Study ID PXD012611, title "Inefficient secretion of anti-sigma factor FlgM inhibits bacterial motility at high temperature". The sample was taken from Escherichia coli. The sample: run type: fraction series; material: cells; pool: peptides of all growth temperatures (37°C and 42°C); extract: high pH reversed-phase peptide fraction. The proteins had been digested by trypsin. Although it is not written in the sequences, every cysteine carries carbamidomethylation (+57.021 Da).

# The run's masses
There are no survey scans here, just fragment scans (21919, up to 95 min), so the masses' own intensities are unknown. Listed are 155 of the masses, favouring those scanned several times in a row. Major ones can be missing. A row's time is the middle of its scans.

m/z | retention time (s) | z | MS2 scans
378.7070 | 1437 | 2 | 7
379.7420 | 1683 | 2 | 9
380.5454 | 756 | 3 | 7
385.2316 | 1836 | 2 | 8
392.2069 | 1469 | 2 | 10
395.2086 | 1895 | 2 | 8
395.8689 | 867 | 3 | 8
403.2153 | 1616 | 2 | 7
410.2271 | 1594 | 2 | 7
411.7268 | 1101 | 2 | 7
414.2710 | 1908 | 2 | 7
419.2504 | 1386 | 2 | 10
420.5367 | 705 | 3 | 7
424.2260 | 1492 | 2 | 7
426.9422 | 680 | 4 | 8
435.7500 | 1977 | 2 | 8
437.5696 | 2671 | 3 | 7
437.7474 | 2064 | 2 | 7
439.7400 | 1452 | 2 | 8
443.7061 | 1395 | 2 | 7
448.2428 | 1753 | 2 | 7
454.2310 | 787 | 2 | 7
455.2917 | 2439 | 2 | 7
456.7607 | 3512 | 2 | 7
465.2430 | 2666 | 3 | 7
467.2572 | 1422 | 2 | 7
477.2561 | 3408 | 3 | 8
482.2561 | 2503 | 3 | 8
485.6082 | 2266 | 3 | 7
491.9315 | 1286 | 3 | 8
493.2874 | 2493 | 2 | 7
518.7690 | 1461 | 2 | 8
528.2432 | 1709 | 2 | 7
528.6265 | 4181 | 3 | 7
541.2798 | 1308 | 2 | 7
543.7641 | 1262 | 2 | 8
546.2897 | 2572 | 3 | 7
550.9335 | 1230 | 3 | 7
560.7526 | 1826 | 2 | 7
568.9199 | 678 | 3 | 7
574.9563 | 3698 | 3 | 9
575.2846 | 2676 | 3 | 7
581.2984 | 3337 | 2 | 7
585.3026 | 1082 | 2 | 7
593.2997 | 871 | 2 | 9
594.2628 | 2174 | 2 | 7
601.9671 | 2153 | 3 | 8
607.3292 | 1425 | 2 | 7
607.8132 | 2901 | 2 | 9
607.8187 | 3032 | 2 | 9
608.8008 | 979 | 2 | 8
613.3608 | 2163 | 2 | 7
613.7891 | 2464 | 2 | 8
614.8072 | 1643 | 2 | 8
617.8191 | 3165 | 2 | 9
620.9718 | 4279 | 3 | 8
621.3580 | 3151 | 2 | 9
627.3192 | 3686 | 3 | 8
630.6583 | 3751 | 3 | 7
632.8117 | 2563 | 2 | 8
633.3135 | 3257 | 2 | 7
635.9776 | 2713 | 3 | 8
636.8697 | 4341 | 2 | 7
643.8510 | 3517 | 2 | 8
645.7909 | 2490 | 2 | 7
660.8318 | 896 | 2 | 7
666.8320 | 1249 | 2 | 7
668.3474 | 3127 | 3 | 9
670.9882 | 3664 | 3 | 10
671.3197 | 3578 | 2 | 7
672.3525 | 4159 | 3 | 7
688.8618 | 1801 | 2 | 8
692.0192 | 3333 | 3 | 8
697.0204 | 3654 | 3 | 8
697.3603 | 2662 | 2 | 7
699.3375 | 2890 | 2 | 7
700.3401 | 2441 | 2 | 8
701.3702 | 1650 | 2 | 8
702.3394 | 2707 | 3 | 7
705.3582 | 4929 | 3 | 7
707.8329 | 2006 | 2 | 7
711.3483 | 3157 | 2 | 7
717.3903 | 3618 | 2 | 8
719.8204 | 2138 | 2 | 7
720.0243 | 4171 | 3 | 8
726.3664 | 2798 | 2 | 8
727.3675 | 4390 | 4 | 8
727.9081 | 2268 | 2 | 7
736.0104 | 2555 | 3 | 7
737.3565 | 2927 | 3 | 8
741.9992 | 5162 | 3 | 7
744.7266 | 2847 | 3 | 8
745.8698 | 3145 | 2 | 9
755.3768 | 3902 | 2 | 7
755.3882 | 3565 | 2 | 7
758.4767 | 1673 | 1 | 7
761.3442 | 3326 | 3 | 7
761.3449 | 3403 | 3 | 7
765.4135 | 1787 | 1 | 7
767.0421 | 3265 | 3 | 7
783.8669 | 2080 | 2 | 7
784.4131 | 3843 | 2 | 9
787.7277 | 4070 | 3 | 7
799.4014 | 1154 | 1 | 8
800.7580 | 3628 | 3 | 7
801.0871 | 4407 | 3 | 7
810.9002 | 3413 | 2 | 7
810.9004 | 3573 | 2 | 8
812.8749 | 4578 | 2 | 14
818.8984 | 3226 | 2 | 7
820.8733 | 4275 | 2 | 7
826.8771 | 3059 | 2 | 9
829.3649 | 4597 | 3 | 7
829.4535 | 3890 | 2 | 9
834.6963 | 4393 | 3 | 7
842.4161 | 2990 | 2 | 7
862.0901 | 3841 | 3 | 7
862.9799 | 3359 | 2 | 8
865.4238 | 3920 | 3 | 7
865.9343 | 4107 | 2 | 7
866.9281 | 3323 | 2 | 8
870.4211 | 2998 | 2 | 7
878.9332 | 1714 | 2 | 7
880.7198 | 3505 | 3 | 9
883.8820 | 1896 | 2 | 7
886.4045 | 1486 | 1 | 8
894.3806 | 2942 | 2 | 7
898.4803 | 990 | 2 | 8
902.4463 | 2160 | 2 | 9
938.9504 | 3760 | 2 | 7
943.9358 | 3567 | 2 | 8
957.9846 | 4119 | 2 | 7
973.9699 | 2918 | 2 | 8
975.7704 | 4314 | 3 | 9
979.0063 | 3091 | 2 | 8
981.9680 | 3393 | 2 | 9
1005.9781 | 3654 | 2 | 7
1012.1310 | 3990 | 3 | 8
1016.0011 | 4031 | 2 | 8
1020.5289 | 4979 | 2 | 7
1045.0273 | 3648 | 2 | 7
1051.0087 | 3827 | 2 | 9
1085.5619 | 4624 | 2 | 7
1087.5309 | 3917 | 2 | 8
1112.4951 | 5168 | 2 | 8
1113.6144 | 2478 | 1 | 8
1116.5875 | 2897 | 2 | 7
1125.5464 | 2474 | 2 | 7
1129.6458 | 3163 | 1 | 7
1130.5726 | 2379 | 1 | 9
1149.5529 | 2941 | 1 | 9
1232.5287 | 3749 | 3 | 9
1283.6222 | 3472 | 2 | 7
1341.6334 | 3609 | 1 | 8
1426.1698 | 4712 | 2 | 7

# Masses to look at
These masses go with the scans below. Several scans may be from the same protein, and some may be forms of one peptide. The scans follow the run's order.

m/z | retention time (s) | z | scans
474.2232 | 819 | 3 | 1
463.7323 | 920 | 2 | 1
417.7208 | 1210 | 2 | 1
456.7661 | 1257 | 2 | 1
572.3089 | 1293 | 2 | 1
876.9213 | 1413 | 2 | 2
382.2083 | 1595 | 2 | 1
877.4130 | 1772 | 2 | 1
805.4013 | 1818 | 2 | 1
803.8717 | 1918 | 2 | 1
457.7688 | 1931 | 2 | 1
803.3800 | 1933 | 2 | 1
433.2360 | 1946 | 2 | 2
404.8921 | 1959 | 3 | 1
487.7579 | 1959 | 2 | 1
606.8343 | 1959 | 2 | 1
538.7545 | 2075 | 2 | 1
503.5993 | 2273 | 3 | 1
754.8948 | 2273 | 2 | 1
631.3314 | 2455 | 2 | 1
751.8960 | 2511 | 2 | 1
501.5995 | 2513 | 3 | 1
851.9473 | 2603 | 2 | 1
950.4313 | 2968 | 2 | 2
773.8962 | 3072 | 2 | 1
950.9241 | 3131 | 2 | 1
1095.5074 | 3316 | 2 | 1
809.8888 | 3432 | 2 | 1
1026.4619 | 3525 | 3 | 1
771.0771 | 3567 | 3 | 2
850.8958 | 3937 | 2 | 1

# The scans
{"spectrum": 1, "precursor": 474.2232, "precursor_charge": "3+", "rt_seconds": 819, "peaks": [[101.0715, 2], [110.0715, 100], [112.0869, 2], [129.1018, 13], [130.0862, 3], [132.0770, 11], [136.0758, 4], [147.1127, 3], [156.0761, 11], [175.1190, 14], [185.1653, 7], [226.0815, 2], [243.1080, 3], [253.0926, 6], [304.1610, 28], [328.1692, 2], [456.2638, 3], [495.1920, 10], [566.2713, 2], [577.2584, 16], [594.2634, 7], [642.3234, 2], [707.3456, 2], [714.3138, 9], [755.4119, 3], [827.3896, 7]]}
Peptide candidates:
1. HN[+0.9840]GGQVIHSADER 0.98
From: N-methyl-L-tryptophan oxidase (solA, P58523)
Ion assignments: y1 = 175.1190; y2 = 304.1610; y5 = 577.2584; y6 = 714.3138; y7 = 827.3896; b2 = 253.0926; b5 = 495.1920; b6 = 594.2634; b7 = 707.3456; a6 = 566.2713; internal GGQ = 243.1080; imm. Q = 101.0715; imm. H = 110.0715; imm. R-NH3 = 112.0869

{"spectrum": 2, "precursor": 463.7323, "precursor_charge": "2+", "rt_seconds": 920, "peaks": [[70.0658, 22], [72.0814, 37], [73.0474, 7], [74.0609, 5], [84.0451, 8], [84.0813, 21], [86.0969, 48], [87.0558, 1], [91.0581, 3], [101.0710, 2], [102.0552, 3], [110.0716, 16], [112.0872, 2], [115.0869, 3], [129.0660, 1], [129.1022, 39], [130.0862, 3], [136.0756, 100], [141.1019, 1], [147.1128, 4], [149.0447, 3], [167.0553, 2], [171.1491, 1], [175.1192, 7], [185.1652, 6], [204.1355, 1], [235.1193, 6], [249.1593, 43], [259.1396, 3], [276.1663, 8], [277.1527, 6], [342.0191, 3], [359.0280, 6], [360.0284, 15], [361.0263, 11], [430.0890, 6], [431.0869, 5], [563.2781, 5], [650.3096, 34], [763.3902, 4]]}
Peptide candidates:
1. YLSTGETR 0.99
From: ABC transporter ATP-binding protein ModF (modF, P31060)
Ion assignments: y1 = 175.1192; y2 = 276.1663; y5 = 563.2781; y6 = 650.3096; y7 = 763.3902; b2 = 277.1527; a2 = 249.1593; imm. T = 74.0609; imm. E-H2O = 84.0451; imm. L/I = 86.0969; imm. E = 102.0552; imm. R-NH3 = 112.0872; imm. Y = 136.0756

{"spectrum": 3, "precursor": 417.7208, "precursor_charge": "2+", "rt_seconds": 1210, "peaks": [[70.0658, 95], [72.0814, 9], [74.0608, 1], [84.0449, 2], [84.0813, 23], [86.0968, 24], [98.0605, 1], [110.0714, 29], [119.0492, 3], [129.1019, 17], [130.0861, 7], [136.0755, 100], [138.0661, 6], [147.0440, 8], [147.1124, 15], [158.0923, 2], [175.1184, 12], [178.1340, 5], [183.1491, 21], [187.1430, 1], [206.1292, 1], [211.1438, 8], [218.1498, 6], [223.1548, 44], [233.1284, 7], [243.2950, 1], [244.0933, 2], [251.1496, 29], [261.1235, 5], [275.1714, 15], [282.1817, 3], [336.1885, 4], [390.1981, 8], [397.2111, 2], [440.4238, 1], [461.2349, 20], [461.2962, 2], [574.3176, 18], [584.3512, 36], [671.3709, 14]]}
Peptide candidates:
1. YPLADGAK 0.99
From: Valine--tRNA ligase (valS, P07118)
Ion assignments: y1 = 147.1124; y2 = 218.1498; y3 = 275.1714; y4 = 390.1981; y5 = 461.2349; y6 = 574.3176; y7 = 671.3709; y7^2+ = 336.1885; b2 = 261.1235; y1-H2O = 129.1019; y1-NH3 = 130.0861; a2 = 233.1284; internal PL-CO = 183.1491; internal PL = 211.1438; internal ADG = 244.0933; internal PLA = 282.1817; internal PLAD = 397.2111; imm. P = 70.0658; imm. K-NH3 = 84.0813; imm. L/I = 86.0968; imm. Y = 136.0755

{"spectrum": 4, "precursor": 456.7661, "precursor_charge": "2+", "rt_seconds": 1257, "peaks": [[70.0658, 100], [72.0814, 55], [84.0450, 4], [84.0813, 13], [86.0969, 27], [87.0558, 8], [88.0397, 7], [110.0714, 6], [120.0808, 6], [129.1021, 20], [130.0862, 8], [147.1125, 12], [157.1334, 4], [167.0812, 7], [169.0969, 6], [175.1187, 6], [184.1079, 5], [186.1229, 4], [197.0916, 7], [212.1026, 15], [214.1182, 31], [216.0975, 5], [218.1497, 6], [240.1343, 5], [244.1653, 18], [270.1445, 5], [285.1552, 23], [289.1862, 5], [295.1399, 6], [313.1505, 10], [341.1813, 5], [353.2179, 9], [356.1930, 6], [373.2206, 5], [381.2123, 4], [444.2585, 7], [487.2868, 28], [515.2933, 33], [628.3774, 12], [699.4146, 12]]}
Peptide candidates:
1. VNAIAAPTR 0.99
From: Putative NAD(P)-binding protein YraR (yraR, P45469)
Ion assignments: y1 = 175.1187; y3 = 373.2206; y4 = 444.2585; y5 = 515.2933; y6 = 628.3774; y7 = 699.4146; b2 = 214.1182; b3 = 285.1552; y3-NH3 = 356.1930; b2-NH3 = 197.0916; b4-NH3 = 381.2123; a2 = 186.1229; internal AP = 169.0969; internal AAP = 240.1343; internal APT = 270.1445; internal AAPT = 341.1813; internal IAAP = 353.2179; imm. P = 70.0658; imm. V = 72.0814; imm. L/I = 86.0969; imm. N = 87.0558

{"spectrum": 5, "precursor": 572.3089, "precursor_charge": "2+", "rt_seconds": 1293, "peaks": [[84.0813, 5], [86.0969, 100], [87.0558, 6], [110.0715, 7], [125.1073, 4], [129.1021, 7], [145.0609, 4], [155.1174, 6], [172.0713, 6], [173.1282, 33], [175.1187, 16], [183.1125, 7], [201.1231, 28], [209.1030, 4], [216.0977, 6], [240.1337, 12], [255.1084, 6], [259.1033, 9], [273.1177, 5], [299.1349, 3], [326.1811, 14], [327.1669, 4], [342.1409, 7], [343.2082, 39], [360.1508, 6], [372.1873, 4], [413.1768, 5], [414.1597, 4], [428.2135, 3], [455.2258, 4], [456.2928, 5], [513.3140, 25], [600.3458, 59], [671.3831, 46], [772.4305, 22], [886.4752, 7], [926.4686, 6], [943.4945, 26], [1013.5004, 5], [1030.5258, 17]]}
Peptide candidates:
1. LSGNTASGLPAR 0.99
From: Molybdopterin molybdenumtransferase (moeA, P12281)
Ion assignments: y1 = 175.1187; y3 = 343.2082; y4 = 456.2928; y5 = 513.3140; y6 = 600.3458; y7 = 671.3831; y8 = 772.4305; y9 = 886.4752; y10 = 943.4945; y11 = 1030.5258; b2 = 201.1231; b4 = 372.1873; y3-NH3 = 326.1811; y10-NH3 = 926.4686; y11-NH3 = 1013.5004; b2-H2O = 183.1125; b3-H2O = 240.1337; b5-H2O = 455.2258; a2 = 173.1282; internal SG = 145.0609; internal GN = 172.0713; internal NT = 216.0977; internal GNT-H2O = 255.1084; internal SGN = 259.1033; internal GNT = 273.1177; internal SGNT = 360.1508; imm. L/I = 86.0969; imm. N = 87.0558

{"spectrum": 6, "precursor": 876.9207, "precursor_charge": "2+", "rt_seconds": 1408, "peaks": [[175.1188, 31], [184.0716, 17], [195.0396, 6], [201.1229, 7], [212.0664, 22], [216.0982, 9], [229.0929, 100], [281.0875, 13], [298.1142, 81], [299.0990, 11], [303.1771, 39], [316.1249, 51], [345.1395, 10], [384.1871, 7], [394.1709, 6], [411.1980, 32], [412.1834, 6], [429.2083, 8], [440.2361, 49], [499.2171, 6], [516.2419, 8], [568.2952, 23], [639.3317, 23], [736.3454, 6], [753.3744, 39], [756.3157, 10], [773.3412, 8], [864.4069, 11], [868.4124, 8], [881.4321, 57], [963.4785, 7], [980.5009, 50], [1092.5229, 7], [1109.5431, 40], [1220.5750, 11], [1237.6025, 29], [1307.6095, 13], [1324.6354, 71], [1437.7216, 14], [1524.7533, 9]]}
Peptide candidates:
1. NNSLSQEVQNAQHQR 0.99
From: Cell division protein ZapB (zapB, P0AF38)
Ion assignments: y1 = 175.1188; y2 = 303.1771; y3 = 440.2361; y4 = 568.2952; y5 = 639.3317; y6 = 753.3744; y7 = 881.4321; y8 = 980.5009; y9 = 1109.5431; y10 = 1237.6025; y11 = 1324.6354; y12 = 1437.7216; y13 = 1524.7533; b2 = 229.0929; b3 = 316.1249; b4 = 429.2083; b5 = 516.2419; b7 = 773.3412; y6-NH3 = 736.3454; y7-NH3 = 864.4069; y8-NH3 = 963.4785; y9-NH3 = 1092.5229; y10-NH3 = 1220.5750; y11-NH3 = 1307.6095; b2-NH3 = 212.0664; b3-H2O = 298.1142; b3-NH3 = 299.0990; b4-H2O = 411.1980; b4-NH3 = 412.1834; b5-NH3 = 499.2171; b7-NH3 = 756.3157; precursor-NH3^2+ = 868.4124; internal SL = 201.1229; internal SQ = 216.0982; internal SQE = 345.1395

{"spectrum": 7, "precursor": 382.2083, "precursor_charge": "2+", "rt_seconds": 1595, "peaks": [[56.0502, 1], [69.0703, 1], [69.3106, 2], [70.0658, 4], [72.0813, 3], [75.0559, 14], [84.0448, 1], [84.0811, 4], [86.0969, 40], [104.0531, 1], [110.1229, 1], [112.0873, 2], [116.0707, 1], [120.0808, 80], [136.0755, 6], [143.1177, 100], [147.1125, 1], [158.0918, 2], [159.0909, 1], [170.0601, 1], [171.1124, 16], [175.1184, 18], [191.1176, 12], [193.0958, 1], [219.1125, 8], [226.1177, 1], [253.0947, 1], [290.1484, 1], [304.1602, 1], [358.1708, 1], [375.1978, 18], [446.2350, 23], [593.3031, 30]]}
Peptide candidates:
1. GIFAAER 0.55
2. AVFAAER 0.40
Another sequence also explains some of the peaks.
From: Fe(3+) dicitrate-binding periplasmic protein FecB (fecB, P15028), if the peptide is right
Ion assignments (best match): y1 = 175.1184; y2 = 304.1602; y3 = 375.1978; y4 = 446.2350; y5 = 593.3031; b2 = 171.1124; y1-NH3 = 158.0918; y3-NH3 = 358.1708; a2 = 143.1177; internal FA-CO = 191.1176; internal FA = 219.1125; internal FAA = 290.1484; imm. E-H2O = 84.0448; imm. L/I = 86.0969; imm. R-NH3 = 112.0873; imm. F = 120.0808

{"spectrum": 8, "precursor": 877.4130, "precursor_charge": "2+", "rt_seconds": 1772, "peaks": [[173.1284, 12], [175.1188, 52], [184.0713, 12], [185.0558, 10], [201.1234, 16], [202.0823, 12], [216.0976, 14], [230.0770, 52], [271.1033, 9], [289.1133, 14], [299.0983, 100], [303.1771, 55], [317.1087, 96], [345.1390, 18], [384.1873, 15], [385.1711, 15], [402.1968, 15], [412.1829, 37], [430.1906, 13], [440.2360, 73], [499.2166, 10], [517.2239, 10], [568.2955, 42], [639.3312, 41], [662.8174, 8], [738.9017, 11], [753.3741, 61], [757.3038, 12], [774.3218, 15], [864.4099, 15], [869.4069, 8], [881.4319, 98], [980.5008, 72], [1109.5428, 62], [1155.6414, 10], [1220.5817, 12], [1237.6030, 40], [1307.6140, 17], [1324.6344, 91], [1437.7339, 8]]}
Against scan 6, this peptide measures about 0.98 Da heavier. Shared peaks include that scan's y4, y5, y6, y7, y8, y9, y10 and y11. Moved by the same mass: that scan's b2 to 230.0770, b3 to 317.1087, b4 to 430.1906, b5 to 517.2239, b7 to 774.3218.
Peptide candidates:
1. N[+0.9840]NSLSQEVQNAQHQR 0.75
2. NN[+0.9840]SLSQEVQNAQHQR 0.25
Positional isomers that this scan does not fully resolve.
From: Cell division protein ZapB (zapB, P0AF38)
Ion assignments (best match): y1 = 175.1188; y2 = 303.1771; y3 = 440.2360; y4 = 568.2955; y5 = 639.3312; y6 = 753.3741; y7 = 881.4319; y8 = 980.5008; y9 = 1109.5428; y10 = 1237.6030; y11 = 1324.6344; y11^2+ = 662.8174; b2 = 230.0770; b3 = 317.1087; b4 = 430.1906; b5 = 517.2239; b7 = 774.3218; y7-NH3 = 864.4099; y10-NH3 = 1220.5817; y11-NH3 = 1307.6140; b3-H2O = 299.0983; b4-H2O = 412.1829; b5-H2O = 499.2166; b7-NH3 = 757.3038; a2 = 202.0823; a3 = 289.1133; a4 = 402.1968; internal SL-CO = 173.1284; internal SL = 201.1234; internal SQ = 216.0976; internal SQE = 345.1390

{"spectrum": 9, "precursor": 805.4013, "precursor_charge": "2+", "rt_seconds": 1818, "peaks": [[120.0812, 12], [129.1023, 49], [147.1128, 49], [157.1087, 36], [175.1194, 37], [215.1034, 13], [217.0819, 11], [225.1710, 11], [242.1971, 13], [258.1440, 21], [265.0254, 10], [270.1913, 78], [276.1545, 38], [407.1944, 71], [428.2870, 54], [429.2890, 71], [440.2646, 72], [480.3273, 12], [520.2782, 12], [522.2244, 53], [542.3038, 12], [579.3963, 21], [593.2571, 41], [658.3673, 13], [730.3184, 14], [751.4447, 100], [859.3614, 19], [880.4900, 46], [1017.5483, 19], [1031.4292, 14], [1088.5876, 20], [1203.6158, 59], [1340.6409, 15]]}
Peptide candidates:
1. RIPIVGDEHADMEK 0.99
From: Valine--tRNA ligase (valS, P07118)
Ion assignments: y1 = 147.1128; y2 = 276.1545; y3 = 407.1944; y4 = 522.2244; y5 = 593.2571; y6 = 730.3184; y7 = 859.3614; y9 = 1031.4292; b2 = 270.1913; b4 = 480.3273; b5 = 579.3963; b7 = 751.4447; b8 = 880.4900; b9 = 1017.5483; b10 = 1088.5876; b11 = 1203.6158; y1-H2O = 129.1023; y2-H2O = 258.1440; a2 = 242.1971

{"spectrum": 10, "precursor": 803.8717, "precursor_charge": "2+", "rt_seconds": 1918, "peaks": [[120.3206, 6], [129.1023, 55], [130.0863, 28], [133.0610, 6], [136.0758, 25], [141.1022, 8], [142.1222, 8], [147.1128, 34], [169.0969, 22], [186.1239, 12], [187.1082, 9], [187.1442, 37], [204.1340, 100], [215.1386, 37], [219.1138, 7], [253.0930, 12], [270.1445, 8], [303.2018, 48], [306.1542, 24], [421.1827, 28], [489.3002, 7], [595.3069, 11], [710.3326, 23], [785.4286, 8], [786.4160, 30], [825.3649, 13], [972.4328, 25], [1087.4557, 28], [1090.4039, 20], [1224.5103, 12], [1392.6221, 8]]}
Peptide candidates:
1. ITPAHDFN[+0.9840]DYEVGK 0.99
From: Valine--tRNA ligase (valS, P07118)
Ion assignments: y1 = 147.1128; y2 = 204.1340; y3 = 303.2018; y5 = 595.3069; y6 = 710.3326; y7 = 825.3649; y8 = 972.4328; y9 = 1087.4557; y10 = 1224.5103; b2 = 215.1386; y1-H2O = 129.1023; y1-NH3 = 130.0863; y2-H2O = 186.1239; y2-NH3 = 187.1082; a2 = 187.1442; internal PA-CO = 141.1022; internal PA = 169.0969; internal HD = 253.0930; internal TPA = 270.1445; internal PAH = 306.1542; internal PAHD = 421.1827; imm. Y = 136.0758

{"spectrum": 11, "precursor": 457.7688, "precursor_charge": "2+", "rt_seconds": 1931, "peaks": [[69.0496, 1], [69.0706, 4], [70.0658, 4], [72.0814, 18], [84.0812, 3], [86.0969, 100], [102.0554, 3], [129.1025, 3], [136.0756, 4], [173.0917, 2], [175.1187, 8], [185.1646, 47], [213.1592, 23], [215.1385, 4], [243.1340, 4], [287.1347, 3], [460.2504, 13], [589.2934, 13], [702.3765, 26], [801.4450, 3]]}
Peptide candidates:
1. IVIEGVER 0.99
From: UDP-N-acetylglucosamine 1-carboxyvinyltransferase (murA, P0A749)
Ion assignments: y1 = 175.1187; y4 = 460.2504; y5 = 589.2934; y6 = 702.3765; y7 = 801.4450; b2 = 213.1592; y2-NH3 = 287.1347; a2 = 185.1646; internal IE-CO = 215.1385; internal IE = 243.1340; imm. V = 72.0814; imm. L/I = 86.0969; imm. E = 102.0554

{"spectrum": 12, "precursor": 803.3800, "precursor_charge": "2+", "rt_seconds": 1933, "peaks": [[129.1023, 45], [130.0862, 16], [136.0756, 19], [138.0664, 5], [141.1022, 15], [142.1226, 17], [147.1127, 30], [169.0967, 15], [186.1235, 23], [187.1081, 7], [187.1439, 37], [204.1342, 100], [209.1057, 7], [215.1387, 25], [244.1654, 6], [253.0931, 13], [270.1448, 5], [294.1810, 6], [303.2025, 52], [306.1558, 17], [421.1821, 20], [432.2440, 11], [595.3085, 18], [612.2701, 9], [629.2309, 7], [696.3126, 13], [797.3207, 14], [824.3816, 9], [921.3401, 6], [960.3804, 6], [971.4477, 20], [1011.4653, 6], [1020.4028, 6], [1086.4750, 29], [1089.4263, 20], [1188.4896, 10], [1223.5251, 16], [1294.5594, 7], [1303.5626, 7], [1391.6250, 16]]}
Compared with scan 10, this peptide measures about 0.98 Da lighter. The peaks in common include that scan's b2, y1, y2, y3 and y5. Shifted by that mass: that scan's y7 to 824.3816, y8 to 971.4477, y9 to 1086.4750, y10 to 1223.5251.
Peptide candidates:
1. ITPAHDFNDYEVGK 0.99
From: Valine--tRNA ligase (valS, P07118)
Ion assignments: y1 = 147.1127; y2 = 204.1342; y3 = 303.2025; y4 = 432.2440; y5 = 595.3085; y7 = 824.3816; y8 = 971.4477; y9 = 1086.4750; y10 = 1223.5251; y10^2+ = 612.2701; y11 = 1294.5594; y12 = 1391.6250; y12^2+ = 696.3126; b2 = 215.1387; b11 = 1303.5626; y1-H2O = 129.1023; y1-NH3 = 130.0862; y2-H2O = 186.1235; y2-NH3 = 187.1081; b3-H2O = 294.1810; a2 = 187.1439; internal PA-CO = 141.1022; internal PA = 169.0967; internal HD = 253.0931; internal TPA = 270.1448; internal PAH = 306.1558; internal PAHD = 421.1821; imm. Y = 136.0756

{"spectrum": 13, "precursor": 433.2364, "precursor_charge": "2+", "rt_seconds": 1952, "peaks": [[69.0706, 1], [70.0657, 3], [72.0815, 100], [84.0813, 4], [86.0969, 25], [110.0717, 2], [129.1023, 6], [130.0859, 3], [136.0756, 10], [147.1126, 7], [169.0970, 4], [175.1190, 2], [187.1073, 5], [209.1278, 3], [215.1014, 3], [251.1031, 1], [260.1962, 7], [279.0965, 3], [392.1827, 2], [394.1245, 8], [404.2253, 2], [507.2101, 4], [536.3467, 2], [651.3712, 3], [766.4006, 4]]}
Peptide candidates:
1. VDDYIIK 0.99
From: Pole-localizer protein TmaR (tmaR, P0A8M8)
Ion assignments: y1 = 147.1126; y2 = 260.1962; y4 = 536.3467; y5 = 651.3712; y6 = 766.4006; b2 = 215.1014; y1-H2O = 129.1023; y1-NH3 = 130.0859; a2 = 187.1073; internal DY-CO = 251.1031; internal DY = 279.0965; internal DYI = 392.1827; internal DDY = 394.1245; internal DDYI = 507.2101; imm. V = 72.0815; imm. K-NH3 = 84.0813; imm. L/I = 86.0969; imm. Y = 136.0756

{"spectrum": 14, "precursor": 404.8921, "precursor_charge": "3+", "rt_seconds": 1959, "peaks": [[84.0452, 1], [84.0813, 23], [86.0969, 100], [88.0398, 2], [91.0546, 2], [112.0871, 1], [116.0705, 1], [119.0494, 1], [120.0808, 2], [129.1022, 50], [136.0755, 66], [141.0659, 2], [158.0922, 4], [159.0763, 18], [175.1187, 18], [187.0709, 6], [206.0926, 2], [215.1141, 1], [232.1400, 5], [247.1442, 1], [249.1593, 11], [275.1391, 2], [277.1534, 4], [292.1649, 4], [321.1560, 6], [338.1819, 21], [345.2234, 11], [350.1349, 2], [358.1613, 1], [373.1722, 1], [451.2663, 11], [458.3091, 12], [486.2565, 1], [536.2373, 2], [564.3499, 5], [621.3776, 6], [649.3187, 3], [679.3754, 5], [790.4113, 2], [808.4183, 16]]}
Peptide candidates:
1. LYKEDLIYR 0.99
From: Valine--tRNA ligase (valS, P07118)
Ion assignments: y1 = 175.1187; y2 = 338.1819; y3 = 451.2663; y4 = 564.3499; y5 = 679.3754; y6 = 808.4183; b2 = 277.1534; b5 = 649.3187; y1-NH3 = 158.0922; y2-NH3 = 321.1560; y6-H2O = 790.4113; a2 = 249.1593; internal YK = 292.1649; internal EDL = 358.1613; internal KED = 373.1722; internal KEDL = 486.2565; internal YKED = 536.2373; imm. E-H2O = 84.0452; imm. K-NH3 = 84.0813; imm. L/I = 86.0969; imm. D = 88.0398; imm. R-NH3 = 112.0871; imm. Y = 136.0755

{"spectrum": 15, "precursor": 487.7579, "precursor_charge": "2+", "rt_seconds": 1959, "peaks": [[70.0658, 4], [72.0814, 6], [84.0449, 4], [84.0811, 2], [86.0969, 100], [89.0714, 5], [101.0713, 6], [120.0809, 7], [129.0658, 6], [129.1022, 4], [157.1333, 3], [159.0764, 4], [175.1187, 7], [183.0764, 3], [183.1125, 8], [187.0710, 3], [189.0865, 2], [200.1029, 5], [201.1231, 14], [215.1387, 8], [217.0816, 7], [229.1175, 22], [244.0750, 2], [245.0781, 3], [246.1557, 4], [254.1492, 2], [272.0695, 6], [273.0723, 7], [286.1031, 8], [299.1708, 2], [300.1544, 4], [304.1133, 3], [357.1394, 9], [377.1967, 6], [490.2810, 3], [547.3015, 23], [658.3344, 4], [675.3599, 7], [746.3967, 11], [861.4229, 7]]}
Peptide candidates:
1. LDAQGIMAR 0.99
From: N-methyl-L-tryptophan oxidase (solA, P58523)
Ion assignments: y1 = 175.1187; y2 = 246.1557; y3 = 377.1967; y4 = 490.2810; y5 = 547.3015; y6 = 675.3599; y7 = 746.3967; y8 = 861.4229; b2 = 229.1175; b3 = 300.1544; y6-NH3 = 658.3344; a2 = 201.1231; internal DA-CO = 159.0764; internal DA = 187.0710; internal AQ = 200.1029; internal QGI = 299.1708; imm. Q-NH3 = 84.0449; imm. L/I = 86.0969; imm. Q = 101.0713

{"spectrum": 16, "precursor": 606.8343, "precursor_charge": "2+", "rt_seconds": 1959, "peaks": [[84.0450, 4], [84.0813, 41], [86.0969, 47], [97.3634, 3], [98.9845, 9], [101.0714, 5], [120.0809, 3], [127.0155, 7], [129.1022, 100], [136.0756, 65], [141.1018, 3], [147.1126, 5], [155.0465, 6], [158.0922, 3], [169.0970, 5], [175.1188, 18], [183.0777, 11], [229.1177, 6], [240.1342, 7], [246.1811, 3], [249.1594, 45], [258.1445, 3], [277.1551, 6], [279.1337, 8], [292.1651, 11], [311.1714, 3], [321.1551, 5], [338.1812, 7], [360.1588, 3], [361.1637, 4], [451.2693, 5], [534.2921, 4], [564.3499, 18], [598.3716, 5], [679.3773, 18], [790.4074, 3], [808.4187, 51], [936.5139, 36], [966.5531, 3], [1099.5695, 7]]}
Same neutral mass as scan 14, at another charge and at about the same time. The peaks in common include that scan's b2, y1, y2, y3, y4, y5 and y6.
Peptide candidates:
1. LYKEDLIYR 0.99
From: Valine--tRNA ligase (valS, P07118)
Ion assignments: y1 = 175.1188; y2 = 338.1812; y3 = 451.2693; y4 = 564.3499; y5 = 679.3773; y6 = 808.4187; y7 = 936.5139; y8 = 1099.5695; b2 = 277.1551; b4 = 534.2921; y1-NH3 = 158.0922; y2-NH3 = 321.1551; y6-H2O = 790.4074; a2 = 249.1594; internal DL = 229.1177; internal KE-H2O = 240.1342; internal KE = 258.1445; internal YK = 292.1651; imm. E-H2O = 84.0450; imm. K-NH3 = 84.0813; imm. L/I = 86.0969; imm. Y = 136.0756

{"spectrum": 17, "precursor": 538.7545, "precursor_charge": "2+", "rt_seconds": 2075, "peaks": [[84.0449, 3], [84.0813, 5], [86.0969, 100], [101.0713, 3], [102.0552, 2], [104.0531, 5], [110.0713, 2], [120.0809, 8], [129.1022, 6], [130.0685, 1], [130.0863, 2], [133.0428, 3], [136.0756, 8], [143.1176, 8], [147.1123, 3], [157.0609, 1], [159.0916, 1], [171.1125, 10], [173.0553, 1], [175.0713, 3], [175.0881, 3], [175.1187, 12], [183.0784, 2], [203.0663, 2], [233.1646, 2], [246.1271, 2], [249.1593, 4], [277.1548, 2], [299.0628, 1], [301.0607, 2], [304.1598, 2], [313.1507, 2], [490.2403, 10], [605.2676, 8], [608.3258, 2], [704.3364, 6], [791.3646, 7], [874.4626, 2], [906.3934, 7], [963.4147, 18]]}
Peptide candidates:
1. LGN[+0.9840]SVDWER 0.99
From: Valine--tRNA ligase (valS, P07118)
Ion assignments: y1 = 175.1187; y2 = 304.1598; y3 = 490.2403; y4 = 605.2676; y5 = 704.3364; y6 = 791.3646; y7 = 906.3934; y8 = 963.4147; b2 = 171.1125; a2 = 143.1176; internal GN[+0.9840] = 173.0553; internal N[+0.9840]S-CO = 175.0713; internal N[+0.9840]S = 203.0663; imm. E-H2O = 84.0449; imm. L/I = 86.0969; imm. E = 102.0552; imm. W = 159.0916

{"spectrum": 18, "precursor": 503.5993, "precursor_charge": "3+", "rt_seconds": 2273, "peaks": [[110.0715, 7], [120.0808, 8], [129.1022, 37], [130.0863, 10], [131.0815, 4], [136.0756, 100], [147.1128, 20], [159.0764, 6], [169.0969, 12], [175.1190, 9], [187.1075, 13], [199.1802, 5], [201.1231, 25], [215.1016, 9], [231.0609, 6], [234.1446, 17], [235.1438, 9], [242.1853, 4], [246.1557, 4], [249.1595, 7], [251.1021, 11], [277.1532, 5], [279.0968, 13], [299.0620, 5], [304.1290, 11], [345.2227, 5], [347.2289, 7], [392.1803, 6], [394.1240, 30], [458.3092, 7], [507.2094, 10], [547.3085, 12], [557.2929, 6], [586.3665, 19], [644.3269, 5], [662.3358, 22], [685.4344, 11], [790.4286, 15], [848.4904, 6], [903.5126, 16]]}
Relative to scan 13, the neutral mass is about 643.32 Da heavier. Recurring here: scan 13's b2 and y1. Moved by the same mass: that scan's y2 to 903.5126 (y8 here).
Peptide candidates:
1. VDDYIIKN[+0.9840]AELSK 0.99
From: Pole-localizer protein TmaR (tmaR, P0A8M8)
Ion assignments: y1 = 147.1128; y2 = 234.1446; y3 = 347.2289; y5 = 547.3085; y6 = 662.3358; y7 = 790.4286; y8 = 903.5126; b2 = 215.1016; y1-H2O = 129.1022; y1-NH3 = 130.0863; y6-H2O = 644.3269; a2 = 187.1075; internal LS = 201.1231; internal DD = 231.0609; internal IK = 242.1853; internal YI-CO = 249.1595; internal DY-CO = 251.1021; internal YI = 277.1532; internal DY = 279.0968; internal DYI = 392.1803; internal DDY = 394.1240; internal DDYI = 507.2094; imm. Y = 136.0756

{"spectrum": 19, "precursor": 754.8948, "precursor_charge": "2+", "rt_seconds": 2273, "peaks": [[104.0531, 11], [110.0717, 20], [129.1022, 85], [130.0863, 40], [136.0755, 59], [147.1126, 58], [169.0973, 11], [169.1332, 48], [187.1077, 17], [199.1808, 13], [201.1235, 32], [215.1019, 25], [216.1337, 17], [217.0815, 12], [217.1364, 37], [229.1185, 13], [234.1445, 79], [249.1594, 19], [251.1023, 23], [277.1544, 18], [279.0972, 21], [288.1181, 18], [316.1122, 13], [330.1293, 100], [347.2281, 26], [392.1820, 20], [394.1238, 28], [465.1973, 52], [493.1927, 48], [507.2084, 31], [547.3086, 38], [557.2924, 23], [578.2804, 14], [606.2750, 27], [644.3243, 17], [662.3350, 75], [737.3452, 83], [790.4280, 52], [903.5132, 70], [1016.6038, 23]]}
The same neutral mass as scan 18, in a different charge state and at about the same time. Shared peaks include that scan's b2, y1, y2, y3, y5, y6, y7 and y8.
Peptide candidates:
1. VDDYIIKN[+0.9840]AELSK 0.99
From: Pole-localizer protein TmaR (tmaR, P0A8M8)
Ion assignments: y1 = 147.1126; y2 = 234.1445; y3 = 347.2281; y5 = 547.3086; y6 = 662.3350; y7 = 790.4280; y8 = 903.5132; y9 = 1016.6038; b2 = 215.1019; b3 = 330.1293; b4 = 493.1927; b5 = 606.2750; y1-H2O = 129.1022; y1-NH3 = 130.0863; y2-H2O = 216.1337; y6-H2O = 644.3243; a2 = 187.1077; a4 = 465.1973; a5 = 578.2804; internal LS = 201.1235; internal YI-CO = 249.1594; internal DY-CO = 251.1023; internal YI = 277.1544; internal DY = 279.0972; internal N[+0.9840]AE = 316.1122; internal DYI = 392.1820; internal DDY = 394.1238; internal DDYI = 507.2084; imm. Y = 136.0755

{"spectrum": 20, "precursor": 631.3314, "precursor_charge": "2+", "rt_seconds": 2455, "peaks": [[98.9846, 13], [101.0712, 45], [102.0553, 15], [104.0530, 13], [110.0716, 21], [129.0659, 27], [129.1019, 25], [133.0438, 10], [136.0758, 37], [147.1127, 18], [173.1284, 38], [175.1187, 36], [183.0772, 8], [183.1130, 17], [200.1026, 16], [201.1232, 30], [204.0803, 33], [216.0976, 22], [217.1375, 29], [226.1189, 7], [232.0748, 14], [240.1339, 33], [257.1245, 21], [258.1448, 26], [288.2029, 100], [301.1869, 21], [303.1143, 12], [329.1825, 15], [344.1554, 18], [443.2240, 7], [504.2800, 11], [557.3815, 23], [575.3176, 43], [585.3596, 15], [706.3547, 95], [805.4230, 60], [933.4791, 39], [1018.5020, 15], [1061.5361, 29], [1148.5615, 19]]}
Peptide candidates:
1. LSGAQVMATDLR 0.99
From: UDP-N-acetylglucosamine 1-carboxyvinyltransferase (murA, P0A749)
Ion assignments: y1 = 175.1187; y2 = 288.2029; y4 = 504.2800; y5 = 575.3176; y6 = 706.3547; y7 = 805.4230; y8 = 933.4791; y10 = 1061.5361; y11 = 1148.5615; b2 = 201.1232; b3 = 258.1448; b4 = 329.1825; b2-H2O = 183.1130; b3-H2O = 240.1339; a2 = 173.1284; a4 = 301.1869; internal GA = 129.0659; internal AQ = 200.1026; internal SGA = 216.0976; internal GAQ = 257.1245; internal SGAQ = 344.1554; imm. Q = 101.0712; imm. M = 104.0530

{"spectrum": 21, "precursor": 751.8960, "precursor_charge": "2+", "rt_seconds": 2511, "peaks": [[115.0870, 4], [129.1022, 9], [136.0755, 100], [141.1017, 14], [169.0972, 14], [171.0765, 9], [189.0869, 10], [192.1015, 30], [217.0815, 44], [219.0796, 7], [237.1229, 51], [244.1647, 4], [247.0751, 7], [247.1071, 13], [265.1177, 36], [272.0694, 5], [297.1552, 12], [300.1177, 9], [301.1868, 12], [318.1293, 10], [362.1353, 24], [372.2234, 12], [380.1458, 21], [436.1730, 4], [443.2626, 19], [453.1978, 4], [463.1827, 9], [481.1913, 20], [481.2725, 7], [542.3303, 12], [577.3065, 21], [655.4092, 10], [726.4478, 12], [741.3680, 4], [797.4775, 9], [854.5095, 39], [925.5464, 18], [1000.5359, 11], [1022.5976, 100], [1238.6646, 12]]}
Peptide candidates:
1. YTDTPAGAALVAAGPK 0.99
From: Phosphoenolpyruvate carboxykinase (ATP) (pckA, P22259)
Ion assignments: y2 = 244.1647; y3 = 301.1868; y4 = 372.2234; y5 = 443.2626; y6 = 542.3303; y7 = 655.4092; y8 = 726.4478; y9 = 797.4775; y10 = 854.5095; y11 = 925.5464; y12 = 1022.5976; y14 = 1238.6646; b2 = 265.1177; b3 = 380.1458; b4 = 481.1913; y1-H2O = 129.1022; b2-H2O = 247.1071; b3-H2O = 362.1353; b4-H2O = 463.1827; a2 = 237.1229; a4 = 453.1978; internal PA-CO = 141.1017; internal PA = 169.0972; internal TD-CO = 189.0869; internal TD = 217.0815; internal PAGA = 297.1552; internal TDT-H2O = 300.1177; internal TDT = 318.1293; internal PAGAAL = 481.2725; imm. Y = 136.0755

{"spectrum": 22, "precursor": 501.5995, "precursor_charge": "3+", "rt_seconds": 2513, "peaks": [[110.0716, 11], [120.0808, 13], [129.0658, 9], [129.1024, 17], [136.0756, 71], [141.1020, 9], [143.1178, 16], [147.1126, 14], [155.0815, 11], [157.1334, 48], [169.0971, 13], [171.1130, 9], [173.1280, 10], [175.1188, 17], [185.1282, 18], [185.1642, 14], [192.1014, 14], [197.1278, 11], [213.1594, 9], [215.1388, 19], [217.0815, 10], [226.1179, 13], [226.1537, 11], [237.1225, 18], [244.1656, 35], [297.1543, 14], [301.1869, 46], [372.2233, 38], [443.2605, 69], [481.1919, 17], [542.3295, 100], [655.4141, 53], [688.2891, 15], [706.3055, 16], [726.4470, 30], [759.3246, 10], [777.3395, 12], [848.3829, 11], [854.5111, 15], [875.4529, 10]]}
The same neutral mass as scan 21, in a different charge state and at about the same time. Recurring here: scan 21's y2, y3, y4, y5, y6, y7, y8 and y10.
Peptide candidates:
1. YTDTPAGAALVAAGPK 0.99
From: Phosphoenolpyruvate carboxykinase (ATP) (pckA, P22259)
Ion assignments: y1 = 147.1126; y2 = 244.1656; y3 = 301.1869; y4 = 372.2233; y5 = 443.2605; y6 = 542.3295; y7 = 655.4141; y8 = 726.4470; y10 = 854.5111; b4 = 481.1919; b7 = 706.3055; b8 = 777.3395; b9 = 848.3829; y1-H2O = 129.1024; y2-H2O = 226.1537; b7-H2O = 688.2891; b8-H2O = 759.3246; a2 = 237.1225; internal AG = 129.0658; internal PA-CO = 141.1020; internal VA-CO = 143.1178; internal GP = 155.0815; internal AL-CO = 157.1334; internal PA = 169.0971; internal VA = 171.1130; internal AL = 185.1282; internal LV-CO = 185.1642; internal LV = 213.1594; internal TD = 217.0815; internal PAG = 226.1179; internal PAGA = 297.1543; imm. Y = 136.0756

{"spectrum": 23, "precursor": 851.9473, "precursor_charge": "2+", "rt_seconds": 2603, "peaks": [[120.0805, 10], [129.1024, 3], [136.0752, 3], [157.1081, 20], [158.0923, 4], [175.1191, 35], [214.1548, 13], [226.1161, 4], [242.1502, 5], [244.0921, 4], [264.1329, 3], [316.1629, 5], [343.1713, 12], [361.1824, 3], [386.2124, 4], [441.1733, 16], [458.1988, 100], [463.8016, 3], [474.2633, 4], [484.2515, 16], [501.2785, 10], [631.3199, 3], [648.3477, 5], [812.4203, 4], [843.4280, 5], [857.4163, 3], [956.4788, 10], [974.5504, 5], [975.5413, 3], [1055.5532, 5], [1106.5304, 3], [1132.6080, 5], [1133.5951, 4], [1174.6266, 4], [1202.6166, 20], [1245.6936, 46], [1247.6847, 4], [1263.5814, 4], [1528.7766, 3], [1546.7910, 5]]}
Peptide candidates:
1. RGEDISAGAVVFPAGTR 0.99
From: Molybdopterin molybdenumtransferase (moeA, P12281)
Ion assignments: y1 = 175.1191; y5 = 501.2785; y6 = 648.3477; y10 = 974.5504; y12 = 1132.6080; y13 = 1245.6936; y16 = 1546.7910; b3 = 343.1713; b4 = 458.1988; b9 = 857.4163; b10 = 956.4788; b11 = 1055.5532; b12 = 1202.6166; b16 = 1528.7766; y1-H2O = 157.1081; y1-NH3 = 158.0923; y3-NH3 = 316.1629; y4-H2O = 386.2124; y5-NH3 = 484.2515; y6-NH3 = 631.3199; b4-NH3 = 441.1733; a12 = 1174.6266; precursor-NH3^2+ = 843.4280; imm. F = 120.0805

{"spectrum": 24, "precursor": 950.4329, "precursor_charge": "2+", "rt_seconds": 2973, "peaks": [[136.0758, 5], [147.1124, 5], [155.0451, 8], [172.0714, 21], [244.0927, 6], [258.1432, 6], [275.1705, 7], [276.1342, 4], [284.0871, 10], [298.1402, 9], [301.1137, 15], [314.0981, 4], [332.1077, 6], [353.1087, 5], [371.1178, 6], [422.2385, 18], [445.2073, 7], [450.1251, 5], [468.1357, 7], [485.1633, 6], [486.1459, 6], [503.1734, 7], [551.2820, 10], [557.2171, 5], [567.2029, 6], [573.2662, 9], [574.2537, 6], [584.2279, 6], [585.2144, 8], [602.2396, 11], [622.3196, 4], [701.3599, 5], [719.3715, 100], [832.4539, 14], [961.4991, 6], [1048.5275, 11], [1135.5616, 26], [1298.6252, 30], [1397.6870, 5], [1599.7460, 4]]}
Peptide candidates:
1. GNESDVYSSEIPAEFQK 0.99
From: Valine--tRNA ligase (valS, P07118)
Ion assignments: y1 = 147.1124; y2 = 275.1705; y3 = 422.2385; y4 = 551.2820; y5 = 622.3196; y6 = 719.3715; y7 = 832.4539; y8 = 961.4991; y9 = 1048.5275; y10 = 1135.5616; y11 = 1298.6252; y12 = 1397.6870; y14 = 1599.7460; b2 = 172.0714; b3 = 301.1137; b5 = 503.1734; b6 = 602.2396; y2-NH3 = 258.1432; y6-H2O = 701.3599; b2-NH3 = 155.0451; b3-NH3 = 284.0871; b4-NH3 = 371.1178; b5-H2O = 485.1633; b5-NH3 = 486.1459; b6-H2O = 584.2279; b6-NH3 = 585.2144; internal NE = 244.0927; internal FQ = 276.1342; internal PAE = 298.1402; internal ESD-H2O = 314.0981; internal ESD = 332.1077; internal PAEF = 445.2073; internal PAEFQ = 573.2662; imm. Y = 136.0758

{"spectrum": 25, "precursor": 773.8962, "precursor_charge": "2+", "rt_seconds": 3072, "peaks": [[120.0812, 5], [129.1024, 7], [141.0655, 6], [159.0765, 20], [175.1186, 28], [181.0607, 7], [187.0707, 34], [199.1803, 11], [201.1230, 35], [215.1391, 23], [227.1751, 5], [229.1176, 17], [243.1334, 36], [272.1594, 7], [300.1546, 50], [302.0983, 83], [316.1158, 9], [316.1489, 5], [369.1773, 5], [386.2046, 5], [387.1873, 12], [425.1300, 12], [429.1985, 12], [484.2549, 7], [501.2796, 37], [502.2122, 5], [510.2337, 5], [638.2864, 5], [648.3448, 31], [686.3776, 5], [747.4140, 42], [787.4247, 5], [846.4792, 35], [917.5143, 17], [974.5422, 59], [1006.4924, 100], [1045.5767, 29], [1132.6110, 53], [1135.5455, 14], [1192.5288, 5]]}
Relative to scan 23, this peptide measures about 156.10 Da lighter. Recurring here: that scan's y1, y5, y6, y10 and y12. Moved by the same mass: scan 23's b3 to 187.0707 (b2 here), b4 to 302.0983 (b3 here).
Peptide candidates:
1. GEDISAGAVVFPAGTR 0.99
From: Molybdopterin molybdenumtransferase (moeA, P12281)
Ion assignments: y1 = 175.1186; y5 = 501.2796; y6 = 648.3448; y7 = 747.4140; y8 = 846.4792; y9 = 917.5143; y10 = 974.5422; y11 = 1045.5767; y12 = 1132.6110; b2 = 187.0707; b3 = 302.0983; b5 = 502.2122; y5-NH3 = 484.2549; a2 = 159.0765; internal IS = 201.1230; internal DI = 229.1176; internal ISA = 272.1594; internal DIS = 316.1489; internal DISA = 387.1873; imm. F = 120.0812

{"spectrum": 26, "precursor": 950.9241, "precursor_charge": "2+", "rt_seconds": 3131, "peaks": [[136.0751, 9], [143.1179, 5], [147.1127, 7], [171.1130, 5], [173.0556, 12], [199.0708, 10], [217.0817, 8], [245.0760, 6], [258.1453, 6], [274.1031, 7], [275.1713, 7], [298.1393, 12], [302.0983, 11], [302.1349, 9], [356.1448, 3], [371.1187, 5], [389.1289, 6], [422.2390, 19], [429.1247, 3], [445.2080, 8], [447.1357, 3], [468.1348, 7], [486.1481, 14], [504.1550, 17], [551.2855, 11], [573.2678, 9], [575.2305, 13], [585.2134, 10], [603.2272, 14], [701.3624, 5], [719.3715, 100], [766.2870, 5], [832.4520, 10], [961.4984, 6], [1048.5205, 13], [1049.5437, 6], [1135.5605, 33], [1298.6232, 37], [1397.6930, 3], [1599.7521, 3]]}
Compared with scan 24, this peptide measures about 0.98 Da heavier. The peaks in common include that scan's y6, y7, y8, y9, y10, y11, y12 and y14. Moved by the same mass: scan 24's b2 to 173.0556, b3 to 302.0983, b5 to 504.1550, b6 to 603.2272.
Peptide candidates:
1. GN[+0.9840]ESDVYSSEIPAEFQK 0.98
From: Valine--tRNA ligase (valS, P07118)
Ion assignments: y1 = 147.1127; y2 = 275.1713; y3 = 422.2390; y4 = 551.2855; y6 = 719.3715; y7 = 832.4520; y8 = 961.4984; y9 = 1048.5205; y10 = 1135.5605; y11 = 1298.6232; y12 = 1397.6930; y14 = 1599.7521; b2 = 173.0556; b3 = 302.0983; b4 = 389.1289; b5 = 504.1550; b6 = 603.2272; b7 = 766.2870; y2-NH3 = 258.1453; y6-H2O = 701.3624; b4-H2O = 371.1187; b5-H2O = 486.1481; b6-H2O = 585.2134; a3 = 274.1031; a6 = 575.2305; internal ES-H2O = 199.0708; internal ES = 217.0817; internal N[+0.9840]E = 245.0760; internal PAE = 298.1393; internal SDV = 302.1349; internal PAEF = 445.2080; internal N[+0.9840]ESD = 447.1357; internal PAEFQ = 573.2678; imm. Y = 136.0751

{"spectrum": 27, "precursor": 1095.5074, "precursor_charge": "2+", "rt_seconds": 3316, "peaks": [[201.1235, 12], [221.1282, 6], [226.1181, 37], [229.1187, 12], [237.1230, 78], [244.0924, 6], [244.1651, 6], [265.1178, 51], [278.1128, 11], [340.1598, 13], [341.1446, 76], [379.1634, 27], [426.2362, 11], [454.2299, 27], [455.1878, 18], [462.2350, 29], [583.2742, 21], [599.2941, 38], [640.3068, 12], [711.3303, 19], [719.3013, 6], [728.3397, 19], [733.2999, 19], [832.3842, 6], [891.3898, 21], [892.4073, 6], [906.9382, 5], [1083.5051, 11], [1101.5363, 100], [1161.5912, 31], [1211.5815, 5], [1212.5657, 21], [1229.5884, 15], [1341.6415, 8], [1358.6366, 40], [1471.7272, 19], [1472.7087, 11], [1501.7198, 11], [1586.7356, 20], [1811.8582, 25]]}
Peptide candidates:
1. TYNPQDIEQPLYEHWEK 0.99
From: Valine--tRNA ligase (valS, P07118)
Ion assignments: y3 = 462.2350; y4 = 599.2941; y5 = 728.3397; y6 = 891.3898; y8 = 1101.5363; y9 = 1229.5884; y10 = 1358.6366; y11 = 1471.7272; y12 = 1586.7356; y14 = 1811.8582; b2 = 265.1178; b3 = 379.1634; b6 = 719.3013; b7 = 832.3842; y9-H2O = 1211.5815; y9-NH3 = 1212.5657; a2 = 237.1230; internal DI-CO = 201.1235; internal PQ = 226.1181; internal DI = 229.1187; internal QD = 244.0924; internal YN = 278.1128; internal NPQ = 340.1598; internal PQD = 341.1446; internal PQDI = 454.2299; internal NPQD = 455.1878; internal PQDIE = 583.2742; internal PLYEH = 640.3068; internal PQDIEQ = 711.3303

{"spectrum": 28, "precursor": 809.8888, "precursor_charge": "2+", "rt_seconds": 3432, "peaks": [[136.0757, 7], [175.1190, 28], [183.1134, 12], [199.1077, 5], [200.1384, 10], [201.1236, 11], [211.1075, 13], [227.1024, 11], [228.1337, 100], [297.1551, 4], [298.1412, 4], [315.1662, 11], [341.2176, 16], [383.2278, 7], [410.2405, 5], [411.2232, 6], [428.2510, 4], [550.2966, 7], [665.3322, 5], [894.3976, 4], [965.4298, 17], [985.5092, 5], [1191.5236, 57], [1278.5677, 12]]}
Peptide candidates:
1. LNLSPEANDDFLDR 0.99
From: Inner membrane protein YeeR (yeeR, P76361)
Ion assignments: y1 = 175.1190; y4 = 550.2966; y5 = 665.3322; y7 = 894.3976; y8 = 965.4298; y10 = 1191.5236; y11 = 1278.5677; b2 = 228.1337; b3 = 341.2176; b4 = 428.2510; b2-NH3 = 211.1075; b4-H2O = 410.2405; b4-NH3 = 411.2232; a2 = 200.1384; internal LS-H2O = 183.1134; internal PE-CO = 199.1077; internal LS = 201.1236; internal PE = 227.1024; internal NLS-H2O = 297.1551; internal PEA = 298.1412; internal NLS = 315.1662

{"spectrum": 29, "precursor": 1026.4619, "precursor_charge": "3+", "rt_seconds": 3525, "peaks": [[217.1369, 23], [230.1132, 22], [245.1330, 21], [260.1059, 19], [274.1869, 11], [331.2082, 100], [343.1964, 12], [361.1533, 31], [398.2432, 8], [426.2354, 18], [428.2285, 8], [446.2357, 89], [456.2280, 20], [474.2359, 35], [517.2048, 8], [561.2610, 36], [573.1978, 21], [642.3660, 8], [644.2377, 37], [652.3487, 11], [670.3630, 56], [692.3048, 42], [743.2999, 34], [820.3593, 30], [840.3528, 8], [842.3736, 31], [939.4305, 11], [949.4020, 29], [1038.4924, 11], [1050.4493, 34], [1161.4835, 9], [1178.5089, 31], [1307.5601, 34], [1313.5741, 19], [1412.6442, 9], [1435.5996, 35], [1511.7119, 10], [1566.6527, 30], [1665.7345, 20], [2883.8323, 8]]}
Peptide candidates:
1. IMTGAPVPEGCEAVVMQEQTEQMDN[+0.9840]GVR 0.99
From: Molybdopterin molybdenumtransferase (moeA, P12281)
Ion assignments: y2 = 274.1869; y3 = 331.2082; y4 = 446.2357; y5 = 561.2610; y6 = 692.3048; y7 = 820.3593; y8 = 949.4020; y9 = 1050.4493; y10 = 1178.5089; y11 = 1307.5601; y12 = 1435.5996; y13 = 1566.6527; y14 = 1665.7345; b2 = 245.1330; b5 = 474.2359; b7 = 670.3630; b13 = 1313.5741; b14 = 1412.6442; b15 = 1511.7119; y10-NH3 = 1161.4835; b5-H2O = 456.2280; b7-H2O = 652.3487; a2 = 217.1369; a7 = 642.3660; internal QT = 230.1132; internal MQ = 260.1059; internal MTGA = 361.1533; internal MQEQ = 517.2048; internal PEGCE = 573.1978; internal PEGCEA = 644.2377

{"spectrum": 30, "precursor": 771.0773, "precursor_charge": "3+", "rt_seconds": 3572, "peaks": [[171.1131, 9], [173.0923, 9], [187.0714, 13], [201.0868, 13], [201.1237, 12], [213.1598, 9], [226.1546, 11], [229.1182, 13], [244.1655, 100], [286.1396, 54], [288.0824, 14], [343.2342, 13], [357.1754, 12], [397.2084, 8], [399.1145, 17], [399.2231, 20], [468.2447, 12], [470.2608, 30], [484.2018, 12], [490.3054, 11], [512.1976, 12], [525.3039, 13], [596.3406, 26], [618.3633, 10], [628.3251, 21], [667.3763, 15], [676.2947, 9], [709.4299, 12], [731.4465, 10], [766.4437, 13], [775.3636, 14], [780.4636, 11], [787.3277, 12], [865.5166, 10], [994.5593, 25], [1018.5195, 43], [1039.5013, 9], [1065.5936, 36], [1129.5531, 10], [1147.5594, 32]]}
Peptide candidates:
1. ADVLAKPAVEAVEN[+0.9840]GDIQFVPK 0.95
From: Valine--tRNA ligase (valS, P07118)
Ion assignments: y2 = 244.1655; y3 = 343.2342; y4 = 490.3054; y5 = 618.3633; y6 = 731.4465; y9 = 1018.5195; y10 = 1147.5594; b2 = 187.0714; b3 = 286.1396; b4 = 399.2231; b5 = 470.2608; b8 = 766.4437; b9 = 865.5166; b10 = 994.5593; b11 = 1065.5936; y2-H2O = 226.1546; y10-H2O = 1129.5531; internal AV = 171.1131; internal EA-CO = 173.0923; internal EA = 201.0868; internal VE-CO = 201.1237; internal VL = 213.1598; internal VE = 229.1182; internal N[+0.9840]GD = 288.0824; internal DIQ = 357.1754; internal PAVE = 397.2084; internal PAVEA = 468.2447

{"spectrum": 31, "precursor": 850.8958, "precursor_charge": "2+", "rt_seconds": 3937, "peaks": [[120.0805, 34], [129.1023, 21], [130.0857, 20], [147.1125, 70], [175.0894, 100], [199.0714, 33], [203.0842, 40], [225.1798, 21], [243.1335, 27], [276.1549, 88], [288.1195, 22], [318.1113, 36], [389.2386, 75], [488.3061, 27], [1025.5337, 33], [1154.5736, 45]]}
Peptide candidates:
1. MADTQEFENFVLEK 0.99
From: Isocitrate dehydrogenase kinase/phosphatase (aceK, Q8X607)
Ion assignments: y1 = 147.1125; y2 = 276.1549; y3 = 389.2386; y4 = 488.3061; y8 = 1025.5337; y9 = 1154.5736; b2 = 203.0842; b3 = 318.1113; y1-H2O = 129.1023; y1-NH3 = 130.0857; a2 = 175.0894; internal LE = 243.1335; internal ADT = 288.1195; imm. F = 120.0805

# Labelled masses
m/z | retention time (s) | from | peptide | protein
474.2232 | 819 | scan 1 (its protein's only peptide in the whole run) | HN[+0.9840]GGQVIHSADER | solA (rests on one peptide)
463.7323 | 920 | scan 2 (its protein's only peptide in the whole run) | YLSTGETR | modF (rests on one peptide)
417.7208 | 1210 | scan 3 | YPLADGAK | valS
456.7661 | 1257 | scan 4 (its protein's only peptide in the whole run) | VNAIAAPTR | yraR (rests on one peptide)
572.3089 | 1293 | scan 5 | LSGNTASGLPAR | moeA
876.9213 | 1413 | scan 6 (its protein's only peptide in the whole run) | NNSLSQEVQNAQHQR | zapB (rests on one peptide)
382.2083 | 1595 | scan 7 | GIFAAER (uncertain) | fecB, if the peptide is right
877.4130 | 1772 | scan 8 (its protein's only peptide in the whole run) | N[+0.9840]NSLSQEVQNAQHQR (site uncertain) | zapB (rests on one peptide)
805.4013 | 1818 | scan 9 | RIPIVGDEHADMEK | valS
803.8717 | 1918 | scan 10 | ITPAHDFN[+0.9840]DYEVGK | valS
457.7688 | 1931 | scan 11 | IVIEGVER | murA
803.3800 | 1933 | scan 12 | ITPAHDFNDYEVGK | valS
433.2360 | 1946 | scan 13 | VDDYIIK | tmaR
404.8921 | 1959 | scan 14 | LYKEDLIYR | valS
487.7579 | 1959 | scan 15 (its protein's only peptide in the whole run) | LDAQGIMAR | solA (rests on one peptide)
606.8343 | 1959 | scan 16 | LYKEDLIYR | valS
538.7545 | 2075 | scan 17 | LGN[+0.9840]SVDWER | valS
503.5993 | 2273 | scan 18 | VDDYIIKN[+0.9840]AELSK | tmaR
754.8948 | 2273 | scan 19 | VDDYIIKN[+0.9840]AELSK | tmaR
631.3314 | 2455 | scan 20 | LSGAQVMATDLR | murA
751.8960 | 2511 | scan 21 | YTDTPAGAALVAAGPK | pckA
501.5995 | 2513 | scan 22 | YTDTPAGAALVAAGPK | pckA
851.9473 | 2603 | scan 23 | RGEDISAGAVVFPAGTR | moeA
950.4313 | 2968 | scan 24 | GNESDVYSSEIPAEFQK | valS
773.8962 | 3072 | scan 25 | GEDISAGAVVFPAGTR | moeA
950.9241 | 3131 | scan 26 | GN[+0.9840]ESDVYSSEIPAEFQK | valS
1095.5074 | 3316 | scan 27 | TYNPQDIEQPLYEHWEK | valS
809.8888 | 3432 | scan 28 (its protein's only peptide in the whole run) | LNLSPEANDDFLDR | yeeR (rests on one peptide)
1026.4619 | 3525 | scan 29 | IMTGAPVPEGCEAVVMQEQTEQMDN[+0.9840]GVR | moeA
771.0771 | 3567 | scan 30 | ADVLAKPAVEAVEN[+0.9840]GDIQFVPK | valS
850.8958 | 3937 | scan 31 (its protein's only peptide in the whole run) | MADTQEFENFVLEK | aceK (rests on one peptide)

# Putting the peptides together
- Scans 1 and 15: 2 peptides of N-methyl-L-tryptophan oxidase (solA, P58523). These scans cover residues 117-125 and 263-275 of its 372 residues.
- Scans 3, 9, 10, 12, 14, 16, 17, 24, 26, 27 and 30: 8 peptides of Valine--tRNA ligase (valS, P07118). These scans cover residues 4-20, 132-140, 160-168, 202-209, 258-271, 278-291, 318-334 and 386-407 of its 951 residues.
- Scans 5, 23, 25 and 29: 4 peptides of Molybdopterin molybdenumtransferase (moeA, P12281). These scans cover residues 98-125, 139-155 and 319-330 of its 411 residues.
- Scans 11 and 20: 2 peptides of UDP-N-acetylglucosamine 1-carboxyvinyltransferase (murA, P0A749). These scans cover residues 213-220 and 360-371 of its 419 residues.
- Scans 13, 18 and 19: 2 peptides of Pole-localizer protein TmaR (tmaR, P0A8M8). These scans cover residues 76-88 of its 109 residues.